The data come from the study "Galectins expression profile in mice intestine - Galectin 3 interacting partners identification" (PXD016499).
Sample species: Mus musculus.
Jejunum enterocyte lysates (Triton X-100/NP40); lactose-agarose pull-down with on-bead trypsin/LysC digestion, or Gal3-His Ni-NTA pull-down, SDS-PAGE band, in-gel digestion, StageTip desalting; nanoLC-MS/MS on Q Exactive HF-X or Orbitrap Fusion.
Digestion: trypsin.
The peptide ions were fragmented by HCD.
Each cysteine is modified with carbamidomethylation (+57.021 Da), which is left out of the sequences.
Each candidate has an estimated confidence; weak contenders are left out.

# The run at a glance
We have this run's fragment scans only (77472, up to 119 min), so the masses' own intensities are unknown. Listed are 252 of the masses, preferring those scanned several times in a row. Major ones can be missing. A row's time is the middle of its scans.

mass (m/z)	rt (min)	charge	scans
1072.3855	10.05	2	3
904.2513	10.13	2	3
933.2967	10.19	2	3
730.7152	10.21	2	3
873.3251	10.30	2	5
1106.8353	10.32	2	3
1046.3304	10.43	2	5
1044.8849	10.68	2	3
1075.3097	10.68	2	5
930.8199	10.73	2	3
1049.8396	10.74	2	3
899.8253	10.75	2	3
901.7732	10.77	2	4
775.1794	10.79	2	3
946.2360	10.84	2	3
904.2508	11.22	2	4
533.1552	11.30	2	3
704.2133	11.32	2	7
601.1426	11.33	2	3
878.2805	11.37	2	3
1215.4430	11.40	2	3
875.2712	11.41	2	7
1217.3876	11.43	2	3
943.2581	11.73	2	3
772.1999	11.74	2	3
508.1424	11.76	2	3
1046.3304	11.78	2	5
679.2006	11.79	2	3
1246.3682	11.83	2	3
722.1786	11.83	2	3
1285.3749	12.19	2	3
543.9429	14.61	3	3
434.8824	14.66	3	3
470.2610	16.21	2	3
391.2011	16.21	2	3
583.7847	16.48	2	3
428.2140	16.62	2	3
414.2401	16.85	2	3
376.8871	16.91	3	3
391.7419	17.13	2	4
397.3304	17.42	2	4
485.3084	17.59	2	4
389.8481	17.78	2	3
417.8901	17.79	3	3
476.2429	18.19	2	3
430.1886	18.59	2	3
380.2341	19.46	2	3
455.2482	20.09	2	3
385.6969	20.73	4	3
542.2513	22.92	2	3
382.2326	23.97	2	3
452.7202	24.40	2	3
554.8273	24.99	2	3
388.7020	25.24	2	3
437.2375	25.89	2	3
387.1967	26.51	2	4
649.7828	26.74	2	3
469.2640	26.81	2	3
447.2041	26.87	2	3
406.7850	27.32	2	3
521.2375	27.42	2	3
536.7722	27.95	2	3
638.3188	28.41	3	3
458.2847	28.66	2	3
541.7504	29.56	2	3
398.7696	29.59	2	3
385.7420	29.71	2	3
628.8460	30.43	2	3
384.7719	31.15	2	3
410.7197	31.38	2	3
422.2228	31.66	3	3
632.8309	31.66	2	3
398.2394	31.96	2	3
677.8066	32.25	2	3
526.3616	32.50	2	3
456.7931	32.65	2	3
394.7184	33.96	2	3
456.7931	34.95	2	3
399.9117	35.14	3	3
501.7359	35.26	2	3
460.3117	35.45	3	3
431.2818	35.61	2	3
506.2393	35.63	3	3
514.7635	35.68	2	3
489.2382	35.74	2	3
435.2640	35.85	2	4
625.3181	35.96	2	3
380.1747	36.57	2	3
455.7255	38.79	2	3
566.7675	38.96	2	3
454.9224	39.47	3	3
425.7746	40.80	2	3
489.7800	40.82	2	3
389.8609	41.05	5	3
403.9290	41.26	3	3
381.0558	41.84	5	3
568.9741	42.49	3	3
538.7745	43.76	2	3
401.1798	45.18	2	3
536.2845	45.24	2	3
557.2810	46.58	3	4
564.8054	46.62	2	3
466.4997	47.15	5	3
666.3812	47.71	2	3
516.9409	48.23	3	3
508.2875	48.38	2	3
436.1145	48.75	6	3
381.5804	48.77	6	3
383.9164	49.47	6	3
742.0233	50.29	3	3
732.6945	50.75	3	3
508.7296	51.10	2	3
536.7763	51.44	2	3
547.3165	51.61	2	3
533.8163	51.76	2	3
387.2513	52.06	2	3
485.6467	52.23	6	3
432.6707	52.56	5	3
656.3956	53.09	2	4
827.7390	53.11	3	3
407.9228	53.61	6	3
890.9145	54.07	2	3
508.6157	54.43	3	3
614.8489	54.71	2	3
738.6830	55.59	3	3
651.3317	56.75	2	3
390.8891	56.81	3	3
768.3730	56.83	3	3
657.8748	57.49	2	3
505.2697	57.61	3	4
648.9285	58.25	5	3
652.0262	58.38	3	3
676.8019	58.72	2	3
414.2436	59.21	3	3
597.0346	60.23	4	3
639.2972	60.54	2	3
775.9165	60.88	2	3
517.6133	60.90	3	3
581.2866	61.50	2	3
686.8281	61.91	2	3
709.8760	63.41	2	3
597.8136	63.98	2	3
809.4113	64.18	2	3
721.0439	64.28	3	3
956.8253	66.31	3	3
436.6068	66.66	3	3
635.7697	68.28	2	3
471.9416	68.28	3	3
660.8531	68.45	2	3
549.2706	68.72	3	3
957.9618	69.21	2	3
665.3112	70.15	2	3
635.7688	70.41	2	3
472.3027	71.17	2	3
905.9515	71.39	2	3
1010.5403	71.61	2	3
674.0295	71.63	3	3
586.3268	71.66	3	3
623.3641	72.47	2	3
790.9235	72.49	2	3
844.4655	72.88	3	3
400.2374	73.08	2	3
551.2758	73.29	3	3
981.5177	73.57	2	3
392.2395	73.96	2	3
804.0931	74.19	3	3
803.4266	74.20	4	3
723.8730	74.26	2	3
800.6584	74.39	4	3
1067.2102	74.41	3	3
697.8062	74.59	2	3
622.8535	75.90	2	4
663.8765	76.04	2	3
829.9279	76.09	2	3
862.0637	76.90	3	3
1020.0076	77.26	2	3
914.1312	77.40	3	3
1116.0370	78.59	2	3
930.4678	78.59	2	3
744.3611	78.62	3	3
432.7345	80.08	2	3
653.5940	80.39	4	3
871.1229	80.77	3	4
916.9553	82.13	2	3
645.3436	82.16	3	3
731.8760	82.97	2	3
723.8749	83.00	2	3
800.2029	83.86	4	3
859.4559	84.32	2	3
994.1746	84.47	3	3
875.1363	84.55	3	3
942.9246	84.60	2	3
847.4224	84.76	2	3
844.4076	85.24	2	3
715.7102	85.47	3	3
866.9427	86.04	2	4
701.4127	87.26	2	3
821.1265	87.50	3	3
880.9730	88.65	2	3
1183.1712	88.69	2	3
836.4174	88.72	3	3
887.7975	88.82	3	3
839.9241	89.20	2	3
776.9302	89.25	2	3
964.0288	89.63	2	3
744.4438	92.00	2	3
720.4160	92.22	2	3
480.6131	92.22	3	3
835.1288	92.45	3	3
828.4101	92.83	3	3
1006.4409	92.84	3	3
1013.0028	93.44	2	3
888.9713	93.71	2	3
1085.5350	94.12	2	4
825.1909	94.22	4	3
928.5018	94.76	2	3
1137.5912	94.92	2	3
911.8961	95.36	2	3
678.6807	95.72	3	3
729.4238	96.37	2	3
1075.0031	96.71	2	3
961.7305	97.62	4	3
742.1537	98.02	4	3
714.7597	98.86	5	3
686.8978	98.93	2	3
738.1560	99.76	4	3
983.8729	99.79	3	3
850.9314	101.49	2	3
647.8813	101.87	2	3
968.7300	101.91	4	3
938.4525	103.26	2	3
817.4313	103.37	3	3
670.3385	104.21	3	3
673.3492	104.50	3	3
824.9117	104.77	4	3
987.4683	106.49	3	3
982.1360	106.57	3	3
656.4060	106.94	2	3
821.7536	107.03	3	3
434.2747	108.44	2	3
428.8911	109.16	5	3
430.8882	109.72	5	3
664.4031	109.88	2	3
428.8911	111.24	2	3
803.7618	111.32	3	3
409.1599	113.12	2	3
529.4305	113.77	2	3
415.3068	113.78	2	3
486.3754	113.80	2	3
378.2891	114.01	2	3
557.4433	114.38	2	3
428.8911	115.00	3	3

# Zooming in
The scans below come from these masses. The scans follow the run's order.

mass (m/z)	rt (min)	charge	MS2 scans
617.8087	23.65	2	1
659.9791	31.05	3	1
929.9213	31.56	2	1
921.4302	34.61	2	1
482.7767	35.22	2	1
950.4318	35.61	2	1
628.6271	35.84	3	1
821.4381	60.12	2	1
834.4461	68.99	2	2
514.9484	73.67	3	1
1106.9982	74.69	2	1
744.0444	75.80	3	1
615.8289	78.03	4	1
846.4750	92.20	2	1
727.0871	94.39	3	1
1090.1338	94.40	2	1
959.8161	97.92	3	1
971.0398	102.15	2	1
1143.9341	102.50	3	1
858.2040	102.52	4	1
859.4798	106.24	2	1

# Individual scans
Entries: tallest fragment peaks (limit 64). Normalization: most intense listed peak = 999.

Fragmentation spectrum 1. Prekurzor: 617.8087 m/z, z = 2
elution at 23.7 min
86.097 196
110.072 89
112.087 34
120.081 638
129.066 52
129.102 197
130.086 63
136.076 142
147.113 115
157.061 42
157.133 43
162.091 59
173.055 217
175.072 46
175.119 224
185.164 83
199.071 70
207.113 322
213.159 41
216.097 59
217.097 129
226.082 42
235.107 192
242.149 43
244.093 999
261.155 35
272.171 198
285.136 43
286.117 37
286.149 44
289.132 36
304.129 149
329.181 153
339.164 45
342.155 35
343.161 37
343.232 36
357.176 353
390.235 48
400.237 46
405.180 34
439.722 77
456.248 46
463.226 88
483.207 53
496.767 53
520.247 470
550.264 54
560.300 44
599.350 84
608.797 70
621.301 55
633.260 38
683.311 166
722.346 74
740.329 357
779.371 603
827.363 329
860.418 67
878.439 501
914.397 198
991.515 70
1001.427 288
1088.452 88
Proposed peptide: DGAIVGTACKDK, probability 99%
Annotated peaks: 86.097 (imm(L/I)); 129.066 (internal GA); 129.102 (y1-H2O+); 130.086 (y1-NH3+); 147.113 (y1+); 173.055 (b2+); 185.164 (internal IV-CO); 213.159 (internal IV); 216.097 (a3+); 226.082 (b3-H2O+); 242.149 (internal GAI); 244.093 (b3+); 289.132 (internal CK); 329.181 (a4+); 339.164 (b4-H2O+); 357.176 (b4+); 390.235 (y3+); 439.722 (y8++); 456.248 (b5+); 550.264 (y4+); 560.300 (y11++); 608.797 (parent-H2O++); 621.301 (y5+); 722.346 (y6+); 779.371 (y7+); 827.363 (b9-H2O+); 860.418 (y8-H2O+); 878.439 (y8+); 991.515 (y9+)
Looks chimeric with: FSSSSGYGGGSSR, 2+, precursor 618.27. Ions: 175.119 (y1+); 235.107 (b2+); 463.226 (y5+); 520.247 (y6+); 683.311 (y7+); 740.329 (y8+); 914.397 (y10+); 1001.427 (y11+); 1088.452 (y12+)

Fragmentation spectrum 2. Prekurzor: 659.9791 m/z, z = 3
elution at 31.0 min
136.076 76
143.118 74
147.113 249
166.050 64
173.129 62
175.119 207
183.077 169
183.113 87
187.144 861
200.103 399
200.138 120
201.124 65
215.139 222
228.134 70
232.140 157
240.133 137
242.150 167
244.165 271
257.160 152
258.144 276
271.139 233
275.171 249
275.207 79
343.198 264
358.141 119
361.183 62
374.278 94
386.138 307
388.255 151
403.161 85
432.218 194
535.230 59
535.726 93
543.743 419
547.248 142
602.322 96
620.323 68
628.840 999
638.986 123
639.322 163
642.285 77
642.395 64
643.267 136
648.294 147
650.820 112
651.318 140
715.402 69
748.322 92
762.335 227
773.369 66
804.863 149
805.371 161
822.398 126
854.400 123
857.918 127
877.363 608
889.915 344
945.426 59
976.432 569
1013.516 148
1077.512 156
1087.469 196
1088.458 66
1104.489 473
Proposed peptide: AQAVLEEDHYGM[+15.9949]EDVKK, probability 99%
Annotated peaks: 136.076 (imm(Y)); 147.113 (y1+); 183.077 (b2-NH3+); 200.103 (b2+); 271.139 (b3+); 275.207 (y2+); 374.278 (y3+); 748.322 (y12++); 804.863 (y13++); 805.371 (y7-NH3+); 822.398 (y7+); 854.400 (y14++); 857.918 (y15-CH4SO++); 889.915 (y15++); 945.426 (y16-NH3++); 976.432 (b9-NH3+)
Looks chimeric with: TIQVDNTDAEGR, 2+, precursor 659.82. Ions: 175.119 (y1+); 215.139 (b2+); 232.140 (y2+); 343.198 (b3+); 361.183 (y3+); 432.218 (y4+); 547.248 (y5+); 648.294 (y6+); 762.335 (y7+); 877.363 (y8+); 1104.489 (y10+)

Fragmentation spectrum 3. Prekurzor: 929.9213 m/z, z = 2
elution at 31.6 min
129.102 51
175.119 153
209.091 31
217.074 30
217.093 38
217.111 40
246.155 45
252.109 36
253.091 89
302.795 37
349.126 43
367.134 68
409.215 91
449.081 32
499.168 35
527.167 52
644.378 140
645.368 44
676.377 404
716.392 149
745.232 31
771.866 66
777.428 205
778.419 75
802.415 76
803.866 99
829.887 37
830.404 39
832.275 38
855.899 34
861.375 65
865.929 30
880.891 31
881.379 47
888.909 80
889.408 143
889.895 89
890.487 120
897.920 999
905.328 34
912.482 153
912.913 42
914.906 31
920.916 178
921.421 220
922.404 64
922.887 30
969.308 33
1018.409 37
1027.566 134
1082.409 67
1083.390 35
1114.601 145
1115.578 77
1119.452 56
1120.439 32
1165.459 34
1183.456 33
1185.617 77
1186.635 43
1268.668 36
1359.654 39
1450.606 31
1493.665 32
Proposed peptide: HN[+0.9840]NCM[+15.9949]ASHLTPAVYAR, probability 95%
Annotated peaks: 175.119 (y1+); 246.155 (y2+); 253.091 (b2+); 349.126 (b3-H2O+); 367.134 (b3+); 409.215 (y3+); 499.168 (a4+); 527.167 (b4+); 676.377 (y6+); 745.232 (b6+); 777.428 (y7+); 803.866 (y14++); 832.275 (b7+); 861.375 (y15++); 897.920 (parent-CH4SO++); 905.328 (b8-CH4SO+); 920.916 (parent-H2O++); 921.421 (parent-NH3++); 1018.409 (b9-CH4SO+); 1027.566 (y9+); 1082.409 (b9+); 1114.601 (y10+); 1119.452 (b10-CH4SO+); 1165.459 (b10-H2O+); 1183.456 (b10+); 1185.617 (y11+); 1268.668 (y12-CH4SO+); 1450.606 (b13+)

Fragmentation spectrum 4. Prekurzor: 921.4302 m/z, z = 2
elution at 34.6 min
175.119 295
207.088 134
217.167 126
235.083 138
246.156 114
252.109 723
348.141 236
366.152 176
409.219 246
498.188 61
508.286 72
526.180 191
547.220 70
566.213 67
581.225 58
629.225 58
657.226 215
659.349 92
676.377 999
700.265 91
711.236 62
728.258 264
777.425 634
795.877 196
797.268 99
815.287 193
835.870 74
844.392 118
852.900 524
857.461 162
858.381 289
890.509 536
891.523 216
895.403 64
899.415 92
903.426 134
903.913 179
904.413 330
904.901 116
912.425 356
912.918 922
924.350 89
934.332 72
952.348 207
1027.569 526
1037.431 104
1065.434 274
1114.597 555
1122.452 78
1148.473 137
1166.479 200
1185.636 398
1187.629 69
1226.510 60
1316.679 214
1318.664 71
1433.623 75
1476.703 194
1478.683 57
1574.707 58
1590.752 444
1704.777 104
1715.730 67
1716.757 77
Against scan 3, this peptide measures about 16.98 Da lighter. Shared peaks include scan 3's y1+, y2+, y3+, y6+, y7+, y9+, y10+ and y11+. Shifted by that mass, divided by the ion's charge: scan 3's b6+ to 728.258, b7+ to 815.287, b9+ to 1065.434, b10+ to 1166.479, y15++ to 852.900.
Proposed peptide: HNNCMASHLTPAVYAR, probability 99%
Annotated peaks: 175.119 (y1+); 235.083 (b2-NH3+); 246.156 (y2+); 252.109 (b2+); 348.141 (b3-H2O+); 366.152 (b3+); 409.219 (y3+); 498.188 (a4+); 508.286 (y4+); 526.180 (b4+); 629.225 (a5+); 657.226 (b5+); 659.349 (y6-NH3+); 676.377 (y6+); 700.265 (a6+); 711.236 (b6-NH3+); 728.258 (b6+); 777.425 (y7+); 795.877 (y14++); 815.287 (b7+); 844.392 (y15-NH3++); 852.900 (y15++); 890.509 (y8+); 912.425 (parent-H2O++); 912.918 (parent-NH3++); 924.350 (a8+); 934.332 (b8-H2O+); 952.348 (b8+); 1027.569 (y9+); 1065.434 (b9+); 1114.597 (y10+); 1148.473 (b10-H2O+); 1166.479 (b10+); 1185.636 (y11+); 1316.679 (y12+); 1476.703 (y13+); 1590.752 (y14+); 1704.777 (y15+)

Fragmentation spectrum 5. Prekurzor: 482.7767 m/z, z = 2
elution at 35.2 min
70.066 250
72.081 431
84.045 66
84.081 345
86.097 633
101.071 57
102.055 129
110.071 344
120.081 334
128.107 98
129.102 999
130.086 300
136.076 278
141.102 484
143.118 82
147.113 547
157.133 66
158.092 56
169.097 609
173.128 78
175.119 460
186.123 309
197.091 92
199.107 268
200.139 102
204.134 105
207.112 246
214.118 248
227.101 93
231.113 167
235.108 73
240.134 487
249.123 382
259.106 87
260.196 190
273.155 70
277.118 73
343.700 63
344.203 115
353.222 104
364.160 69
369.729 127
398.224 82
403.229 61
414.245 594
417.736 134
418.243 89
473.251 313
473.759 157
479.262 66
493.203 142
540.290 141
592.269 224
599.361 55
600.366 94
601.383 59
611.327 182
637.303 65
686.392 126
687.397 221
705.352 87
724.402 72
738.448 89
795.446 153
Proposed peptide: [+26.0157]-EAHEVILK, probability 65%; else other, probability 35%
Annotated peaks: 72.081 (imm(V)); 84.045 (imm(E-H2O)); 84.081 (imm(K-NH3)); 86.097 (imm(L/I)); 102.055 (imm(E)); 110.071 (imm(H)); 129.102 (y1-H2O+); 130.086 (y1-NH3+); 147.113 (y1+); 199.107 (a2+); 227.101 (b2+); 260.196 (y2+); 364.160 (b3+); 369.729 (y6++); 479.262 (internal HEVI); 493.203 (b4+); 592.269 (b5+); 601.383 (y5+); 705.352 (b6+); 738.448 (y6+)

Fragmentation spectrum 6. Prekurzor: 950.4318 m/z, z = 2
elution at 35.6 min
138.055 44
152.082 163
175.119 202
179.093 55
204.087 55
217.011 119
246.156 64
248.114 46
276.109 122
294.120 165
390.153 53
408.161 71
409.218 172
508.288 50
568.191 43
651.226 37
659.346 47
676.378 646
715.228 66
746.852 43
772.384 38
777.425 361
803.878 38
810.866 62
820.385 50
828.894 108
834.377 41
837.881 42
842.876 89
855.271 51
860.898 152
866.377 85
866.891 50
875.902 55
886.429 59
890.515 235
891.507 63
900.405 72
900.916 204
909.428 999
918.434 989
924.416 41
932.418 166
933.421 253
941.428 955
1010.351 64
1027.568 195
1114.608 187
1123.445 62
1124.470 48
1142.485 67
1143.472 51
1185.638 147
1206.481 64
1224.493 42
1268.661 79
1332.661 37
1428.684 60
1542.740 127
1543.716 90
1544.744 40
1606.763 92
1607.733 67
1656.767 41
Compared with scan 3, the neutral mass is about 41.02 Da heavier. The peaks in common include scan 3's y2+, y3+, y6+, y7+, y9+, y10+, y11+ and y14++. Shifted by that mass: scan 3's b2+ to 294.120, b3+ to 408.161, b4+ to 568.191, b9+ to 1123.445, b10+ to 1224.493.
Proposed peptide: [+42.0106]-HNNCM[+15.9949]ASHLTPAVYAR, probability 90%
Annotated peaks: 152.082 (a1+); 175.119 (y1+); 246.156 (y2+); 276.109 (b2-H2O+); 294.120 (b2+); 390.153 (b3-H2O+); 408.161 (b3+); 409.218 (y3+); 508.288 (y4+); 568.191 (b4+); 651.226 (b5-CH4SO+); 659.346 (y6-NH3+); 676.378 (y6+); 715.228 (b5+); 746.852 (y13++); 777.425 (y7+); 803.878 (y14++); 828.894 (y15-CH4SO++); 860.898 (y15++); 890.515 (y8+); 918.434 (parent-CH4SO++); 941.428 (parent-H2O++); 1010.351 (b8+); 1027.568 (y9+); 1114.608 (y10+); 1123.445 (b9+); 1185.638 (y11+); 1206.481 (b10-H2O+); 1224.493 (b10+); 1332.661 (y12+); 1542.740 (y14-CH4SO+); 1606.763 (y14+)

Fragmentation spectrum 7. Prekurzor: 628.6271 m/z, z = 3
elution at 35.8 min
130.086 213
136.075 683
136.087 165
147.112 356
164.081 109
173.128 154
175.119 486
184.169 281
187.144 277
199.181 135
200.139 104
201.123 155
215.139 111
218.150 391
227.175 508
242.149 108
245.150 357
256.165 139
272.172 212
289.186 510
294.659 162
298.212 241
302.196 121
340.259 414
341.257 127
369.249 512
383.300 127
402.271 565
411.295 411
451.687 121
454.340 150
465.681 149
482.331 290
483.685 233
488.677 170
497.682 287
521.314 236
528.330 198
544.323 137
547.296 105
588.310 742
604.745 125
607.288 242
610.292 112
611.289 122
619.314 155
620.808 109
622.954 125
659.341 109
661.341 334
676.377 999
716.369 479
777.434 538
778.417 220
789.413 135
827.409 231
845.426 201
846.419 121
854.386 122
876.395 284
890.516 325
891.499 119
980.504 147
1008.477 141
Proposed peptide: [+26.0157]-HNNCM[+15.9949]ASHLTPAVYAR, probability 35%; else other, probability 65%
Annotated peaks: 136.075 (imm(Y)); 136.087 (a1+); 164.081 (b1+); 175.119 (y1+); 488.677 (b8-H2O++); 497.682 (b8++); 604.745 (b10++); 607.288 (parent-CH4SO+++); 622.954 (parent-NH3+++); 659.341 (y6-NH3+); 676.377 (y6+); 777.434 (y7+); 890.516 (y8+)

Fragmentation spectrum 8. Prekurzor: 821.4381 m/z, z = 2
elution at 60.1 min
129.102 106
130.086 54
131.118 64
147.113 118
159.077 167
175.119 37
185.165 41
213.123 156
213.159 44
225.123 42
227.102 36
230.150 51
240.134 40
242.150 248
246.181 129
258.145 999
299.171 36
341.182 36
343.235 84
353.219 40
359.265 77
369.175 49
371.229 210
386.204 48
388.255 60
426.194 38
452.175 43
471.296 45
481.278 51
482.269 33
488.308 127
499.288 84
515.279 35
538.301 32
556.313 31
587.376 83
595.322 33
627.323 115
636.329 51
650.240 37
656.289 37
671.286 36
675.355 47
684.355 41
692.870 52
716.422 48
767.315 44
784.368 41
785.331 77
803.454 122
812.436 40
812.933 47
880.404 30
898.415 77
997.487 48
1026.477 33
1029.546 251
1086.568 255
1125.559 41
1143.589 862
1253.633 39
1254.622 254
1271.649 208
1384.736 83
Proposed peptide: TGVLQGGPESEVEIVK, probability 99%
Annotated peaks: 129.102 (y1-H2O+); 130.086 (y1-NH3+); 147.113 (y1+); 159.077 (b2+); 185.165 (internal VL-CO); 213.159 (internal VL); 227.102 (internal PE); 230.150 (a3+); 240.134 (b3-H2O+); 242.150 (internal LQ); 246.181 (y2+); 258.145 (b3+); 299.171 (internal LQG); 343.235 (a4+); 353.219 (b4-H2O+); 359.265 (y3+); 371.229 (b4+); 471.296 (a5+); 481.278 (b5-H2O+); 488.308 (y4+); 499.288 (b5+); 515.279 (y9++); 538.301 (b6-H2O+); 556.313 (b6+); 587.376 (y5+); 595.322 (b7-H2O+); 627.323 (y12-H2O++); 636.329 (y12++); 671.286 (internal PESEVE); 684.355 (y13-NH3++); 692.870 (y13++); 716.422 (y6+); 803.454 (y7+); 812.436 (parent-H2O++); 812.933 (parent-NH3++); 1029.546 (y9+); 1086.568 (y10+); 1143.589 (y11+); 1253.633 (y12-H2O+); 1254.622 (y12-NH3+); 1271.649 (y12+); 1384.736 (y13+)

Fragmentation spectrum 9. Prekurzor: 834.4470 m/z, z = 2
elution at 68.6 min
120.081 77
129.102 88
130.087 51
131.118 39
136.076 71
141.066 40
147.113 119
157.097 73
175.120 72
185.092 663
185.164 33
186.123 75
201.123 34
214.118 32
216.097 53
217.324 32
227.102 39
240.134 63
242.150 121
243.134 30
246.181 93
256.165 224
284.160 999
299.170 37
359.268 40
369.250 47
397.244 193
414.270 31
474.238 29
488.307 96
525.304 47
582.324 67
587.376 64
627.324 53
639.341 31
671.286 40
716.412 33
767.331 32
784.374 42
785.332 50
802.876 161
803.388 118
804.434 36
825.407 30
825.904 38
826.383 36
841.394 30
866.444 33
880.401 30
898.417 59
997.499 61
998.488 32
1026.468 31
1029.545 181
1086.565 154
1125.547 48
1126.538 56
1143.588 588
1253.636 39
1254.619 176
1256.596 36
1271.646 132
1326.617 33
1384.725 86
Relative to scan 8, the neutral mass is about 26.02 Da heavier. Shared peaks include that scan's y4+, y5+, y6+, y9+, y10+, y11+, y12+ and y13+. Shifted by that mass: that scan's b2+ to 185.092, b3+ to 284.160, b4+ to 397.244, b5+ to 525.304, b6+ to 582.324.
Proposed peptide: [+26.0157]-TGVLQGGPESEVEIVK, probability 85%; else other, probability 15%
Annotated peaks: 129.102 (y1-H2O+); 130.087 (y1-NH3+); 147.113 (y1+); 157.097 (a2+); 185.092 (b2+); 227.102 (internal PE); 242.150 (internal LQ); 243.134 (internal EI); 246.181 (y2+); 256.165 (a3+); 284.160 (b3+); 299.170 (internal LQG); 359.268 (y3+); 369.250 (a4+); 397.244 (b4+); 488.307 (y4+); 525.304 (b5+); 582.324 (b6+); 587.376 (y5+); 627.324 (y12-H2O++); 639.341 (b7+); 671.286 (internal PESEVE); 716.412 (y6+); 1029.545 (y9+); 1086.565 (y10+); 1143.588 (y11+); 1253.636 (y12-H2O+); 1254.619 (y12-NH3+); 1271.646 (y12+); 1384.725 (y13+)

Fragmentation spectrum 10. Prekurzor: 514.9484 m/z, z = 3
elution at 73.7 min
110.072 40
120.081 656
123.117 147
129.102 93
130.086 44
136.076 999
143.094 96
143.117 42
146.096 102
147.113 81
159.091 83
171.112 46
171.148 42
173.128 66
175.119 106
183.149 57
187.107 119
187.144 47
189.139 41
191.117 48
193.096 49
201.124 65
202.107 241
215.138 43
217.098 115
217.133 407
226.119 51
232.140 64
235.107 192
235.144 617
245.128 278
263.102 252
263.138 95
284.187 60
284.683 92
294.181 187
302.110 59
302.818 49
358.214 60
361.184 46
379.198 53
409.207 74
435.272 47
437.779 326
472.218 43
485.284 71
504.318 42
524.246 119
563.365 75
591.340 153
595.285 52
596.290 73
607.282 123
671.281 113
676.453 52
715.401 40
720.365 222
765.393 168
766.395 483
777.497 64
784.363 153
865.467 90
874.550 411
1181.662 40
Proposed peptide: FDVSGYPTLKIFR, probability 99%
Annotated peaks: 120.081 (imm(F)); 136.076 (imm(Y)); 175.119 (y1+); 235.107 (a2+); 263.102 (b2+); 435.272 (y3+); 437.779 (y7++); 563.365 (y4+); 591.340 (y10++); 676.453 (y5+); 777.497 (y6+); 874.550 (y7+); 1181.662 (y10+)

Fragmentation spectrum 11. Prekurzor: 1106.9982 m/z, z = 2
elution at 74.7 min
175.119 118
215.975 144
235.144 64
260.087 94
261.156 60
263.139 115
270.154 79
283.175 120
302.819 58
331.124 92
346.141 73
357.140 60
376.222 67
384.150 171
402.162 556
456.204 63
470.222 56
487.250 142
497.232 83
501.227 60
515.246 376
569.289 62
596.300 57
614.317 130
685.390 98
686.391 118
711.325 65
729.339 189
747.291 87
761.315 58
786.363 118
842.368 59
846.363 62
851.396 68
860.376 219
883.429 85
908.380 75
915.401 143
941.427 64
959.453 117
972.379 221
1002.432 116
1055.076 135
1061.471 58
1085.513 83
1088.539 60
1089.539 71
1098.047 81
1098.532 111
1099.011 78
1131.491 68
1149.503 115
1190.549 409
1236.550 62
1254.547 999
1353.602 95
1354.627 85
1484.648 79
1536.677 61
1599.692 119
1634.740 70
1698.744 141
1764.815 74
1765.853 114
Proposed peptide: SGDAAIVDMVPGKPM[+15.9949]CVESFS, probability 85%; else other, probability 15%
Annotated peaks: 260.087 (b3+); 283.175 (internal PGK); 331.124 (b4+); 346.141 (internal VDM); 384.150 (b5-H2O+); 402.162 (b5+); 487.250 (a6+); 497.232 (b6-H2O+); 515.246 (b6+); 596.300 (b7-H2O+); 614.317 (b7+); 711.325 (b8-H2O+); 729.339 (b8+); 842.368 (b9-H2O+); 860.376 (b9+); 908.380 (y8-CH4SO+); 941.427 (b10-H2O+); 959.453 (b10+); 972.379 (y8+); 1190.549 (y11-CH4SO+); 1236.550 (y11-H2O+); 1254.547 (y11+); 1353.602 (y12+); 1484.648 (y13+); 1599.692 (y14+); 1698.744 (y15+)

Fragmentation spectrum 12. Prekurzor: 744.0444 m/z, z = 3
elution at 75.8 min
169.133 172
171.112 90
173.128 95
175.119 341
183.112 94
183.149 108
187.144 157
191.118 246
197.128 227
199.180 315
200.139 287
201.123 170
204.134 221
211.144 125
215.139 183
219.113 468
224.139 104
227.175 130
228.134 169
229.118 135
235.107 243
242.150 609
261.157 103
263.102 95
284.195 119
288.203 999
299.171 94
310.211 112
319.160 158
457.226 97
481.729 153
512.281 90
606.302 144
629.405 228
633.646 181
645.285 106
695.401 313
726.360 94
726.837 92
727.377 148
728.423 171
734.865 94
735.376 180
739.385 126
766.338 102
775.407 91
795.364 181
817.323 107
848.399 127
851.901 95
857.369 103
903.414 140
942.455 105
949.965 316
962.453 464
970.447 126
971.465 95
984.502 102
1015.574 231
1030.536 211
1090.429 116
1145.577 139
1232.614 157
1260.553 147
Proposed peptide: FALPVLHGFITMHSCSIN[+0.9840]GK, probability 90%
Annotated peaks: 191.118 (a2+); 204.134 (y2+); 219.113 (b2+); 319.160 (y3+); 633.646 (y17+++); 726.837 (y13++); 766.338 (y7+); 795.364 (y14++); 851.901 (y15++); 949.965 (y17++)

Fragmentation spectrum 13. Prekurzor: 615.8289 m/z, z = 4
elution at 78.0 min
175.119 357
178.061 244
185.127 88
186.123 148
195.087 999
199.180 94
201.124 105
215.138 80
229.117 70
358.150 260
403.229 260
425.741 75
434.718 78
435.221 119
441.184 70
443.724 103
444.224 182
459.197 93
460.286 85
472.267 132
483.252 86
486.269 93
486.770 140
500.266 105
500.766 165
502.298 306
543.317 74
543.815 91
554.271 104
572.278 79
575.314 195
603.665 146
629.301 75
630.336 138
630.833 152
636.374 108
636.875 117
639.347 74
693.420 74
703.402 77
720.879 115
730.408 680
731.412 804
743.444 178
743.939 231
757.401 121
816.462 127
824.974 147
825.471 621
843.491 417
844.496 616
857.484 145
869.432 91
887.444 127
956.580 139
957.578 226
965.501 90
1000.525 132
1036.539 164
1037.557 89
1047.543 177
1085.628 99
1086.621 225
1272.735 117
Proposed peptide: FGIKPSINYYQLADFKDALTR, probability 99%
Annotated peaks: 175.119 (y1+); 186.123 (y3-H2O++); 425.741 (y7++); 460.286 (y4+); 483.252 (y8++); 575.314 (y5+); 630.336 (y11-H2O++); 630.833 (y11-NH3++); 639.347 (y11++); 703.402 (y6+); 720.879 (y12++); 743.444 (b7+); 857.484 (b8+); 965.501 (y8+); 1036.539 (y9+)

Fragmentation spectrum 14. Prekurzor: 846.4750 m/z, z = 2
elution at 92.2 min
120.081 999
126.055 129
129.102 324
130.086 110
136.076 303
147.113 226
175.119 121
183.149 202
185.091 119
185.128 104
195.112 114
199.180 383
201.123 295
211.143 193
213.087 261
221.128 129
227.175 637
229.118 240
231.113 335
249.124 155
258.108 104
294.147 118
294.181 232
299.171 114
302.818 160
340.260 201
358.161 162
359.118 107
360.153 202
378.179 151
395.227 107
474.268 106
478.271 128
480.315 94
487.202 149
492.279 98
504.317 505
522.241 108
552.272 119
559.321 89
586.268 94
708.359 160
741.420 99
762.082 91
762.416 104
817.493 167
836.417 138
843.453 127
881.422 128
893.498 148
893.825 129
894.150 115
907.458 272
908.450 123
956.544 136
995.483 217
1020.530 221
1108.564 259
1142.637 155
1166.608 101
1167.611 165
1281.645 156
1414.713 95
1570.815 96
Proposed peptide: ILLANFLAQTEALM[+15.9949]K, probability 99%
Annotated peaks: 120.081 (imm(F)); 129.102 (y1-H2O+); 130.086 (y1-NH3+); 147.113 (y1+); 199.180 (a2+); 227.175 (b2+); 294.147 (y2+); 299.171 (internal LAN); 340.260 (b3+); 478.271 (y4+); 708.359 (y6+); 836.417 (y7+); 843.453 (y8-CH4SO+); 907.458 (y8+); 956.544 (y9-CH4SO+); 1020.530 (y9+); 1167.611 (y10+); 1281.645 (y11+)
Looks chimeric with: DLEEVLNSELSGNFK, 2+, precursor 847.42. Ions: 229.118 (b2+); 294.181 (y2+); 358.161 (b3+); 487.202 (b4+); 586.268 (b5+); 995.483 (y9+); 1108.564 (y10+)

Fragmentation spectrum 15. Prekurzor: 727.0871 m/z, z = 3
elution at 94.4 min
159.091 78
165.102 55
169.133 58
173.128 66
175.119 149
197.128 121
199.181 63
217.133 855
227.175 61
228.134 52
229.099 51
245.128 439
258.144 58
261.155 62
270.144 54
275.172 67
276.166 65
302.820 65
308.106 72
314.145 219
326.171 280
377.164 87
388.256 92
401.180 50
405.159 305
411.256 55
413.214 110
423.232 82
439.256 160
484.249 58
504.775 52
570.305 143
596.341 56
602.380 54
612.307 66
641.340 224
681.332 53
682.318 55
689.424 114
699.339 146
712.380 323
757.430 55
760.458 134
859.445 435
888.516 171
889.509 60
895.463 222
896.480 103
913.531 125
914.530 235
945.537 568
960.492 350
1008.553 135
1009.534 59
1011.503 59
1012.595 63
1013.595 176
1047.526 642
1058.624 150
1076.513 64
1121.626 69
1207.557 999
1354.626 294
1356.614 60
Proposed peptide: NAQVAQSPVLLLGGAASTLLQK, probability 99%
Annotated peaks: 228.134 (internal LGG); 258.144 (y2-NH3+); 275.172 (y2+); 314.145 (b3+); 388.256 (y3+); 413.214 (b4+); 484.249 (b5+); 602.380 (y5+); 612.307 (b6+); 681.332 (b7-H2O+); 682.318 (b7-NH3+); 689.424 (y6+); 699.339 (b7+); 760.458 (y7+); 888.516 (y9+); 895.463 (b9+); 945.537 (y10+); 1008.553 (b10+); 1058.624 (y11+); 1121.626 (b11+)

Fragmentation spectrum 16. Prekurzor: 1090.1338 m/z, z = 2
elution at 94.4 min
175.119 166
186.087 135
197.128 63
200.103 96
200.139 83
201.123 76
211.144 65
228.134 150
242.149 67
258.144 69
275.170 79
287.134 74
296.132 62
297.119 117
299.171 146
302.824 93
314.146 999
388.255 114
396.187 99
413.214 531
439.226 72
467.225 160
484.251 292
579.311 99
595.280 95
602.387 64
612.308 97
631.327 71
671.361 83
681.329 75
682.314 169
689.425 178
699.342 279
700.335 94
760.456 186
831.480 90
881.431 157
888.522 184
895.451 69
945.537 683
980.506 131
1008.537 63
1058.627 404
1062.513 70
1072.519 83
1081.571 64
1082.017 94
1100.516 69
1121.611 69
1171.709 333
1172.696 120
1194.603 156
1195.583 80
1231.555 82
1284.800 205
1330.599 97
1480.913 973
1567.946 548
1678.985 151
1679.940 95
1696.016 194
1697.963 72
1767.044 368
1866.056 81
The same neutral mass as scan 15, at another charge and at about the same time. The peaks in common include scan 15's y2+, y3+, y5+, y6+, y7+, y9+, y10+ and y11+.
Proposed peptide: NAQVAQSPVLLLGGAASTLLQK, probability 90%
Annotated peaks: 186.087 (b2+); 197.128 (internal PV); 200.103 (internal AQ); 200.139 (internal QV-CO); 228.134 (internal QV); 242.149 (internal LQ); 258.144 (y2-NH3+); 275.170 (y2+); 287.134 (internal AQS); 296.132 (b3-H2O+); 297.119 (b3-NH3+); 299.171 (internal AQV); 314.146 (b3+); 388.255 (y3+); 396.187 (b4-NH3+); 413.214 (b4+); 467.225 (b5-NH3+); 484.251 (b5+); 595.280 (b6-NH3+); 602.387 (y5+); 612.308 (b6+); 681.329 (b7-H2O+); 682.314 (b7-NH3+); 689.425 (y6+); 699.342 (b7+); 760.456 (y7+); 831.480 (y8+); 888.522 (y9+); 895.451 (b9+); 945.537 (y10+); 1008.537 (b10+); 1058.627 (y11+); 1121.611 (b11+); 1171.709 (y12+); 1284.800 (y13+); 1480.913 (y15+); 1567.946 (y16+); 1678.985 (y17-NH3+); 1696.016 (y17+); 1767.044 (y18+)

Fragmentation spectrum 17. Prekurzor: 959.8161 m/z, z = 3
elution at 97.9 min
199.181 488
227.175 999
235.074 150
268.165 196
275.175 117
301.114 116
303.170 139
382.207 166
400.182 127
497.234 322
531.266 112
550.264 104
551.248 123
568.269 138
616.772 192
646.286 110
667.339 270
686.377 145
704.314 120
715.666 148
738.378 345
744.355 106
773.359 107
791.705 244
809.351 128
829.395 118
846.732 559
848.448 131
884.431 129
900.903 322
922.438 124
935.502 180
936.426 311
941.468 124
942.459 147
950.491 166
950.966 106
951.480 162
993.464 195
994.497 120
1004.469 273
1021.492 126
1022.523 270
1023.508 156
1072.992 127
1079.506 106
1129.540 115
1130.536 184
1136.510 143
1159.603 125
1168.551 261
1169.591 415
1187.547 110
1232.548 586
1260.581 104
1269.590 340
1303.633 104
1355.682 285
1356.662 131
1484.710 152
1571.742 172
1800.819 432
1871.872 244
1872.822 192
Proposed peptide: ILIPGINDAVAPVTDEEHALYDHIDF, probability 90%
Annotated peaks: 199.181 (a2+); 227.175 (b2+); 268.165 (internal IPG); 301.114 (internal NDA); 382.207 (internal PGIN); 400.182 (internal GIND); 497.234 (y8++); 531.266 (y4+); 646.286 (y5+); 809.351 (y6+); 846.732 (y23+++); 884.431 (y24+++); 900.903 (y15++); 922.438 (y7+); 936.426 (y16++); 993.464 (y8+); 1021.492 (y18++); 1130.536 (y9+); 1260.581 (y23-H2O++); 1269.590 (y23++); 1356.662 (b25++); 1800.819 (y15+); 1871.872 (y16+)

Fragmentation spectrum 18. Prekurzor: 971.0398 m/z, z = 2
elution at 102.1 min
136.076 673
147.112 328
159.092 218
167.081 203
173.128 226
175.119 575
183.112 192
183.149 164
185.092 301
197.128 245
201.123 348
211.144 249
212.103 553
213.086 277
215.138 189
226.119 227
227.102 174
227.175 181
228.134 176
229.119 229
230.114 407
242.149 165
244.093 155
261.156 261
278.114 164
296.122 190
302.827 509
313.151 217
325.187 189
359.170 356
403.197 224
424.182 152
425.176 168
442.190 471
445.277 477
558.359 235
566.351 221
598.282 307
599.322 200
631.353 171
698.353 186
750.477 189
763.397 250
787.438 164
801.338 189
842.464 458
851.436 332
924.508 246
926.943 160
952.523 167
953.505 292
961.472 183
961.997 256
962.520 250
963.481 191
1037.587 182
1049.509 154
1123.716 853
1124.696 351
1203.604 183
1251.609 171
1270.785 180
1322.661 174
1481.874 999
Proposed peptide: QTTEPNFPEILLIAINK, probability 99%
Annotated peaks: 147.112 (y1+); 212.103 (b2-H2O+); 213.086 (b2-NH3+); 230.114 (b2+); 261.156 (y2+); 313.151 (b3-H2O+); 359.170 (internal PNF); 442.190 (b4-H2O+); 445.277 (y4+); 558.359 (y5+); 566.351 (internal PEILL); 698.353 (internal PNFPEI); 801.338 (b7-NH3+); 962.520 (parent-NH3++); 1123.716 (y10+); 1270.785 (y11+); 1481.874 (y13+)

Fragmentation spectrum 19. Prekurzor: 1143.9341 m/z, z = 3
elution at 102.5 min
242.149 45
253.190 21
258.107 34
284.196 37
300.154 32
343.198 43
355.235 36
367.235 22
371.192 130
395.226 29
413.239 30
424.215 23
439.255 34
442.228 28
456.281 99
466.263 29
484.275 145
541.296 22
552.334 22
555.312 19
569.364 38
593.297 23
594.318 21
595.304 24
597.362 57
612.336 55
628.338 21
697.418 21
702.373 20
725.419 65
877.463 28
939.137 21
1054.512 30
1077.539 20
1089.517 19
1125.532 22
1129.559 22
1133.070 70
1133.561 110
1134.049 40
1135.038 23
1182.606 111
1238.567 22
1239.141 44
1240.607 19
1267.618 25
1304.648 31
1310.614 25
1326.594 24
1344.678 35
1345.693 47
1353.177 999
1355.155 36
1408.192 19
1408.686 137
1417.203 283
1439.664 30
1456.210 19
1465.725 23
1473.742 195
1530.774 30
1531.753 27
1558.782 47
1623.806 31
Proposed peptide: IAEGLLQPMIVSAMLENESIQGLSGVRPTGYR, probability 90%
Annotated peaks: 242.149 (internal LQ); 258.107 (internal AEG); 284.196 (internal GLL); 300.154 (internal EGL); 343.198 (a4+); 355.235 (internal LLQ); 371.192 (b4+); 413.239 (internal EGLL); 456.281 (a5+); 466.263 (b5-H2O+); 484.275 (b5+); 569.364 (a6+); 593.297 (y5+); 597.362 (b6+); 697.418 (a7+); 725.419 (b7+); 1133.070 (y21++); 1182.606 (y22++); 1239.141 (y23++); 1304.648 (y24++); 1344.678 (y25-NH3++); 1353.177 (y25++); 1408.192 (y26-H2O++); 1408.686 (y26-NH3++); 1417.203 (y26++); 1473.742 (y27++)

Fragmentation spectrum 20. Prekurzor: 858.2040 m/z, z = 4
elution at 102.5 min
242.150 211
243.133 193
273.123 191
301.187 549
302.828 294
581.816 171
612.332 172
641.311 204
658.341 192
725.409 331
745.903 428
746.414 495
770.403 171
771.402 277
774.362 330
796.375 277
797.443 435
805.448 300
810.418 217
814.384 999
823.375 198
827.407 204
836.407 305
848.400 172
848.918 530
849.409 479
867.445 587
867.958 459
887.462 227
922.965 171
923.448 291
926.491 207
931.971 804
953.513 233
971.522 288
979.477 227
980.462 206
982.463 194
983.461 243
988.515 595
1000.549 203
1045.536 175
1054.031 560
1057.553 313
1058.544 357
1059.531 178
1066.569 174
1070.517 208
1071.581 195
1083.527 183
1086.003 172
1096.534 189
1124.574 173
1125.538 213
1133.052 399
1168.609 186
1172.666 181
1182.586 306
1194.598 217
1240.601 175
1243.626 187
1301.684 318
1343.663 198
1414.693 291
Same neutral mass as scan 19, in a different charge state and at about the same time. Shared peaks include that scan's b7+, y21++ and y22++.
Proposed peptide: IAEGLLQPMIVSAMLENESIQGLSGVRPTGYR, probability 90%
Annotated peaks: 581.816 (y11++); 725.409 (b7+); 745.903 (y14++); 805.448 (b8-NH3+); 810.418 (y15++); 867.445 (y16++); 887.462 (y8-H2O+); 922.965 (y17-H2O++); 923.448 (y17-NH3++); 931.971 (y17++); 953.513 (b9+); 988.515 (y18++); 1045.536 (y19-NH3++); 1054.031 (y19++); 1066.569 (b10+); 1124.574 (y21-NH3++); 1133.052 (y21++); 1182.586 (y22++)

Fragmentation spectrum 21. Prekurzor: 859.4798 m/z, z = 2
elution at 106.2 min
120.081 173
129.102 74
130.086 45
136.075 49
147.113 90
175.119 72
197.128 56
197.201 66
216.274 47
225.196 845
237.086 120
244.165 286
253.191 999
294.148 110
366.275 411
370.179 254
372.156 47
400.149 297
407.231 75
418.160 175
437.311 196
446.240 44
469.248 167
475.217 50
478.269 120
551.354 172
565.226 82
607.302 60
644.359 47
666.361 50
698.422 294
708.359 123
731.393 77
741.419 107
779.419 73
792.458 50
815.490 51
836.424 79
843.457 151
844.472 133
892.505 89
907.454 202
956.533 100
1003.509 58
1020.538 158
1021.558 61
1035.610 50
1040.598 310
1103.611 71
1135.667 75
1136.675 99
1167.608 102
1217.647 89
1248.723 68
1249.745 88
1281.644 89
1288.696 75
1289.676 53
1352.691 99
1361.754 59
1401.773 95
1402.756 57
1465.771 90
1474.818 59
Against scan 14, this peptide measures about 26.01 Da heavier. Shared peaks include that scan's y2+, y4+, y6+, y7+, y8+, y9+, y10+ and y11+. Moved by the same mass: scan 14's b2+ to 253.191, b3+ to 366.275.
Proposed peptide: [+26.0157]-ILLANFLAQTEALM[+15.9949]K, probability 90%
Annotated peaks: 120.081 (imm(F)); 129.102 (y1-H2O+); 130.086 (y1-NH3+); 147.113 (y1+); 225.196 (a2+); 253.191 (b2+); 294.148 (y2+); 366.275 (b3+); 407.231 (y3+); 437.311 (b4+); 446.240 (internal LANF); 478.269 (y4+); 551.354 (b5+); 644.359 (y6-CH4SO+); 698.422 (b6+); 708.359 (y6+); 836.424 (y7+); 843.457 (y8-CH4SO+); 907.454 (y8+); 956.533 (y9-CH4SO+); 1003.509 (y9-NH3+); 1020.538 (y9+); 1103.611 (y10-CH4SO+); 1167.608 (y10+); 1217.647 (y11-CH4SO+); 1281.644 (y11+); 1288.696 (y12-CH4SO+); 1352.691 (y12+); 1401.773 (y13-CH4SO+); 1465.771 (y13+)

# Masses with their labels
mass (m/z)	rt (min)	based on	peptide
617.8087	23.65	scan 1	DGAIVGTACKDK
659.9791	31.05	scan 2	AQAVLEEDHYGM[+15.9949]EDVKK
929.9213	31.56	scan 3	HN[+0.9840]NCM[+15.9949]ASHLTPAVYAR
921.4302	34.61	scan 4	HNNCMASHLTPAVYAR
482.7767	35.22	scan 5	[+26.0157]-EAHEVILK (uncertain)
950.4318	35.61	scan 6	[+42.0106]-HNNCM[+15.9949]ASHLTPAVYAR
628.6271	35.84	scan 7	[+26.0157]-HNNCM[+15.9949]ASHLTPAVYAR (only a guess)
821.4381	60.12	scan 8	TGVLQGGPESEVEIVK
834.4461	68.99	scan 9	[+26.0157]-TGVLQGGPESEVEIVK
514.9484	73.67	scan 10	FDVSGYPTLKIFR
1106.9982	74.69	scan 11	SGDAAIVDMVPGKPM[+15.9949]CVESFS
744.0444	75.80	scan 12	FALPVLHGFITMHSCSIN[+0.9840]GK
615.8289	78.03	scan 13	FGIKPSINYYQLADFKDALTR
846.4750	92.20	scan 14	ILLANFLAQTEALM[+15.9949]K
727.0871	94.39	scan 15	NAQVAQSPVLLLGGAASTLLQK
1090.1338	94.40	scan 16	NAQVAQSPVLLLGGAASTLLQK
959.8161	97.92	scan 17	ILIPGINDAVAPVTDEEHALYDHIDF
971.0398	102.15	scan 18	QTTEPNFPEILLIAINK
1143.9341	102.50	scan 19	IAEGLLQPMIVSAMLENESIQGLSGVRPTGYR
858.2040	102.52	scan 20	IAEGLLQPMIVSAMLENESIQGLSGVRPTGYR
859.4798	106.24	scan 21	[+26.0157]-ILLANFLAQTEALM[+15.9949]K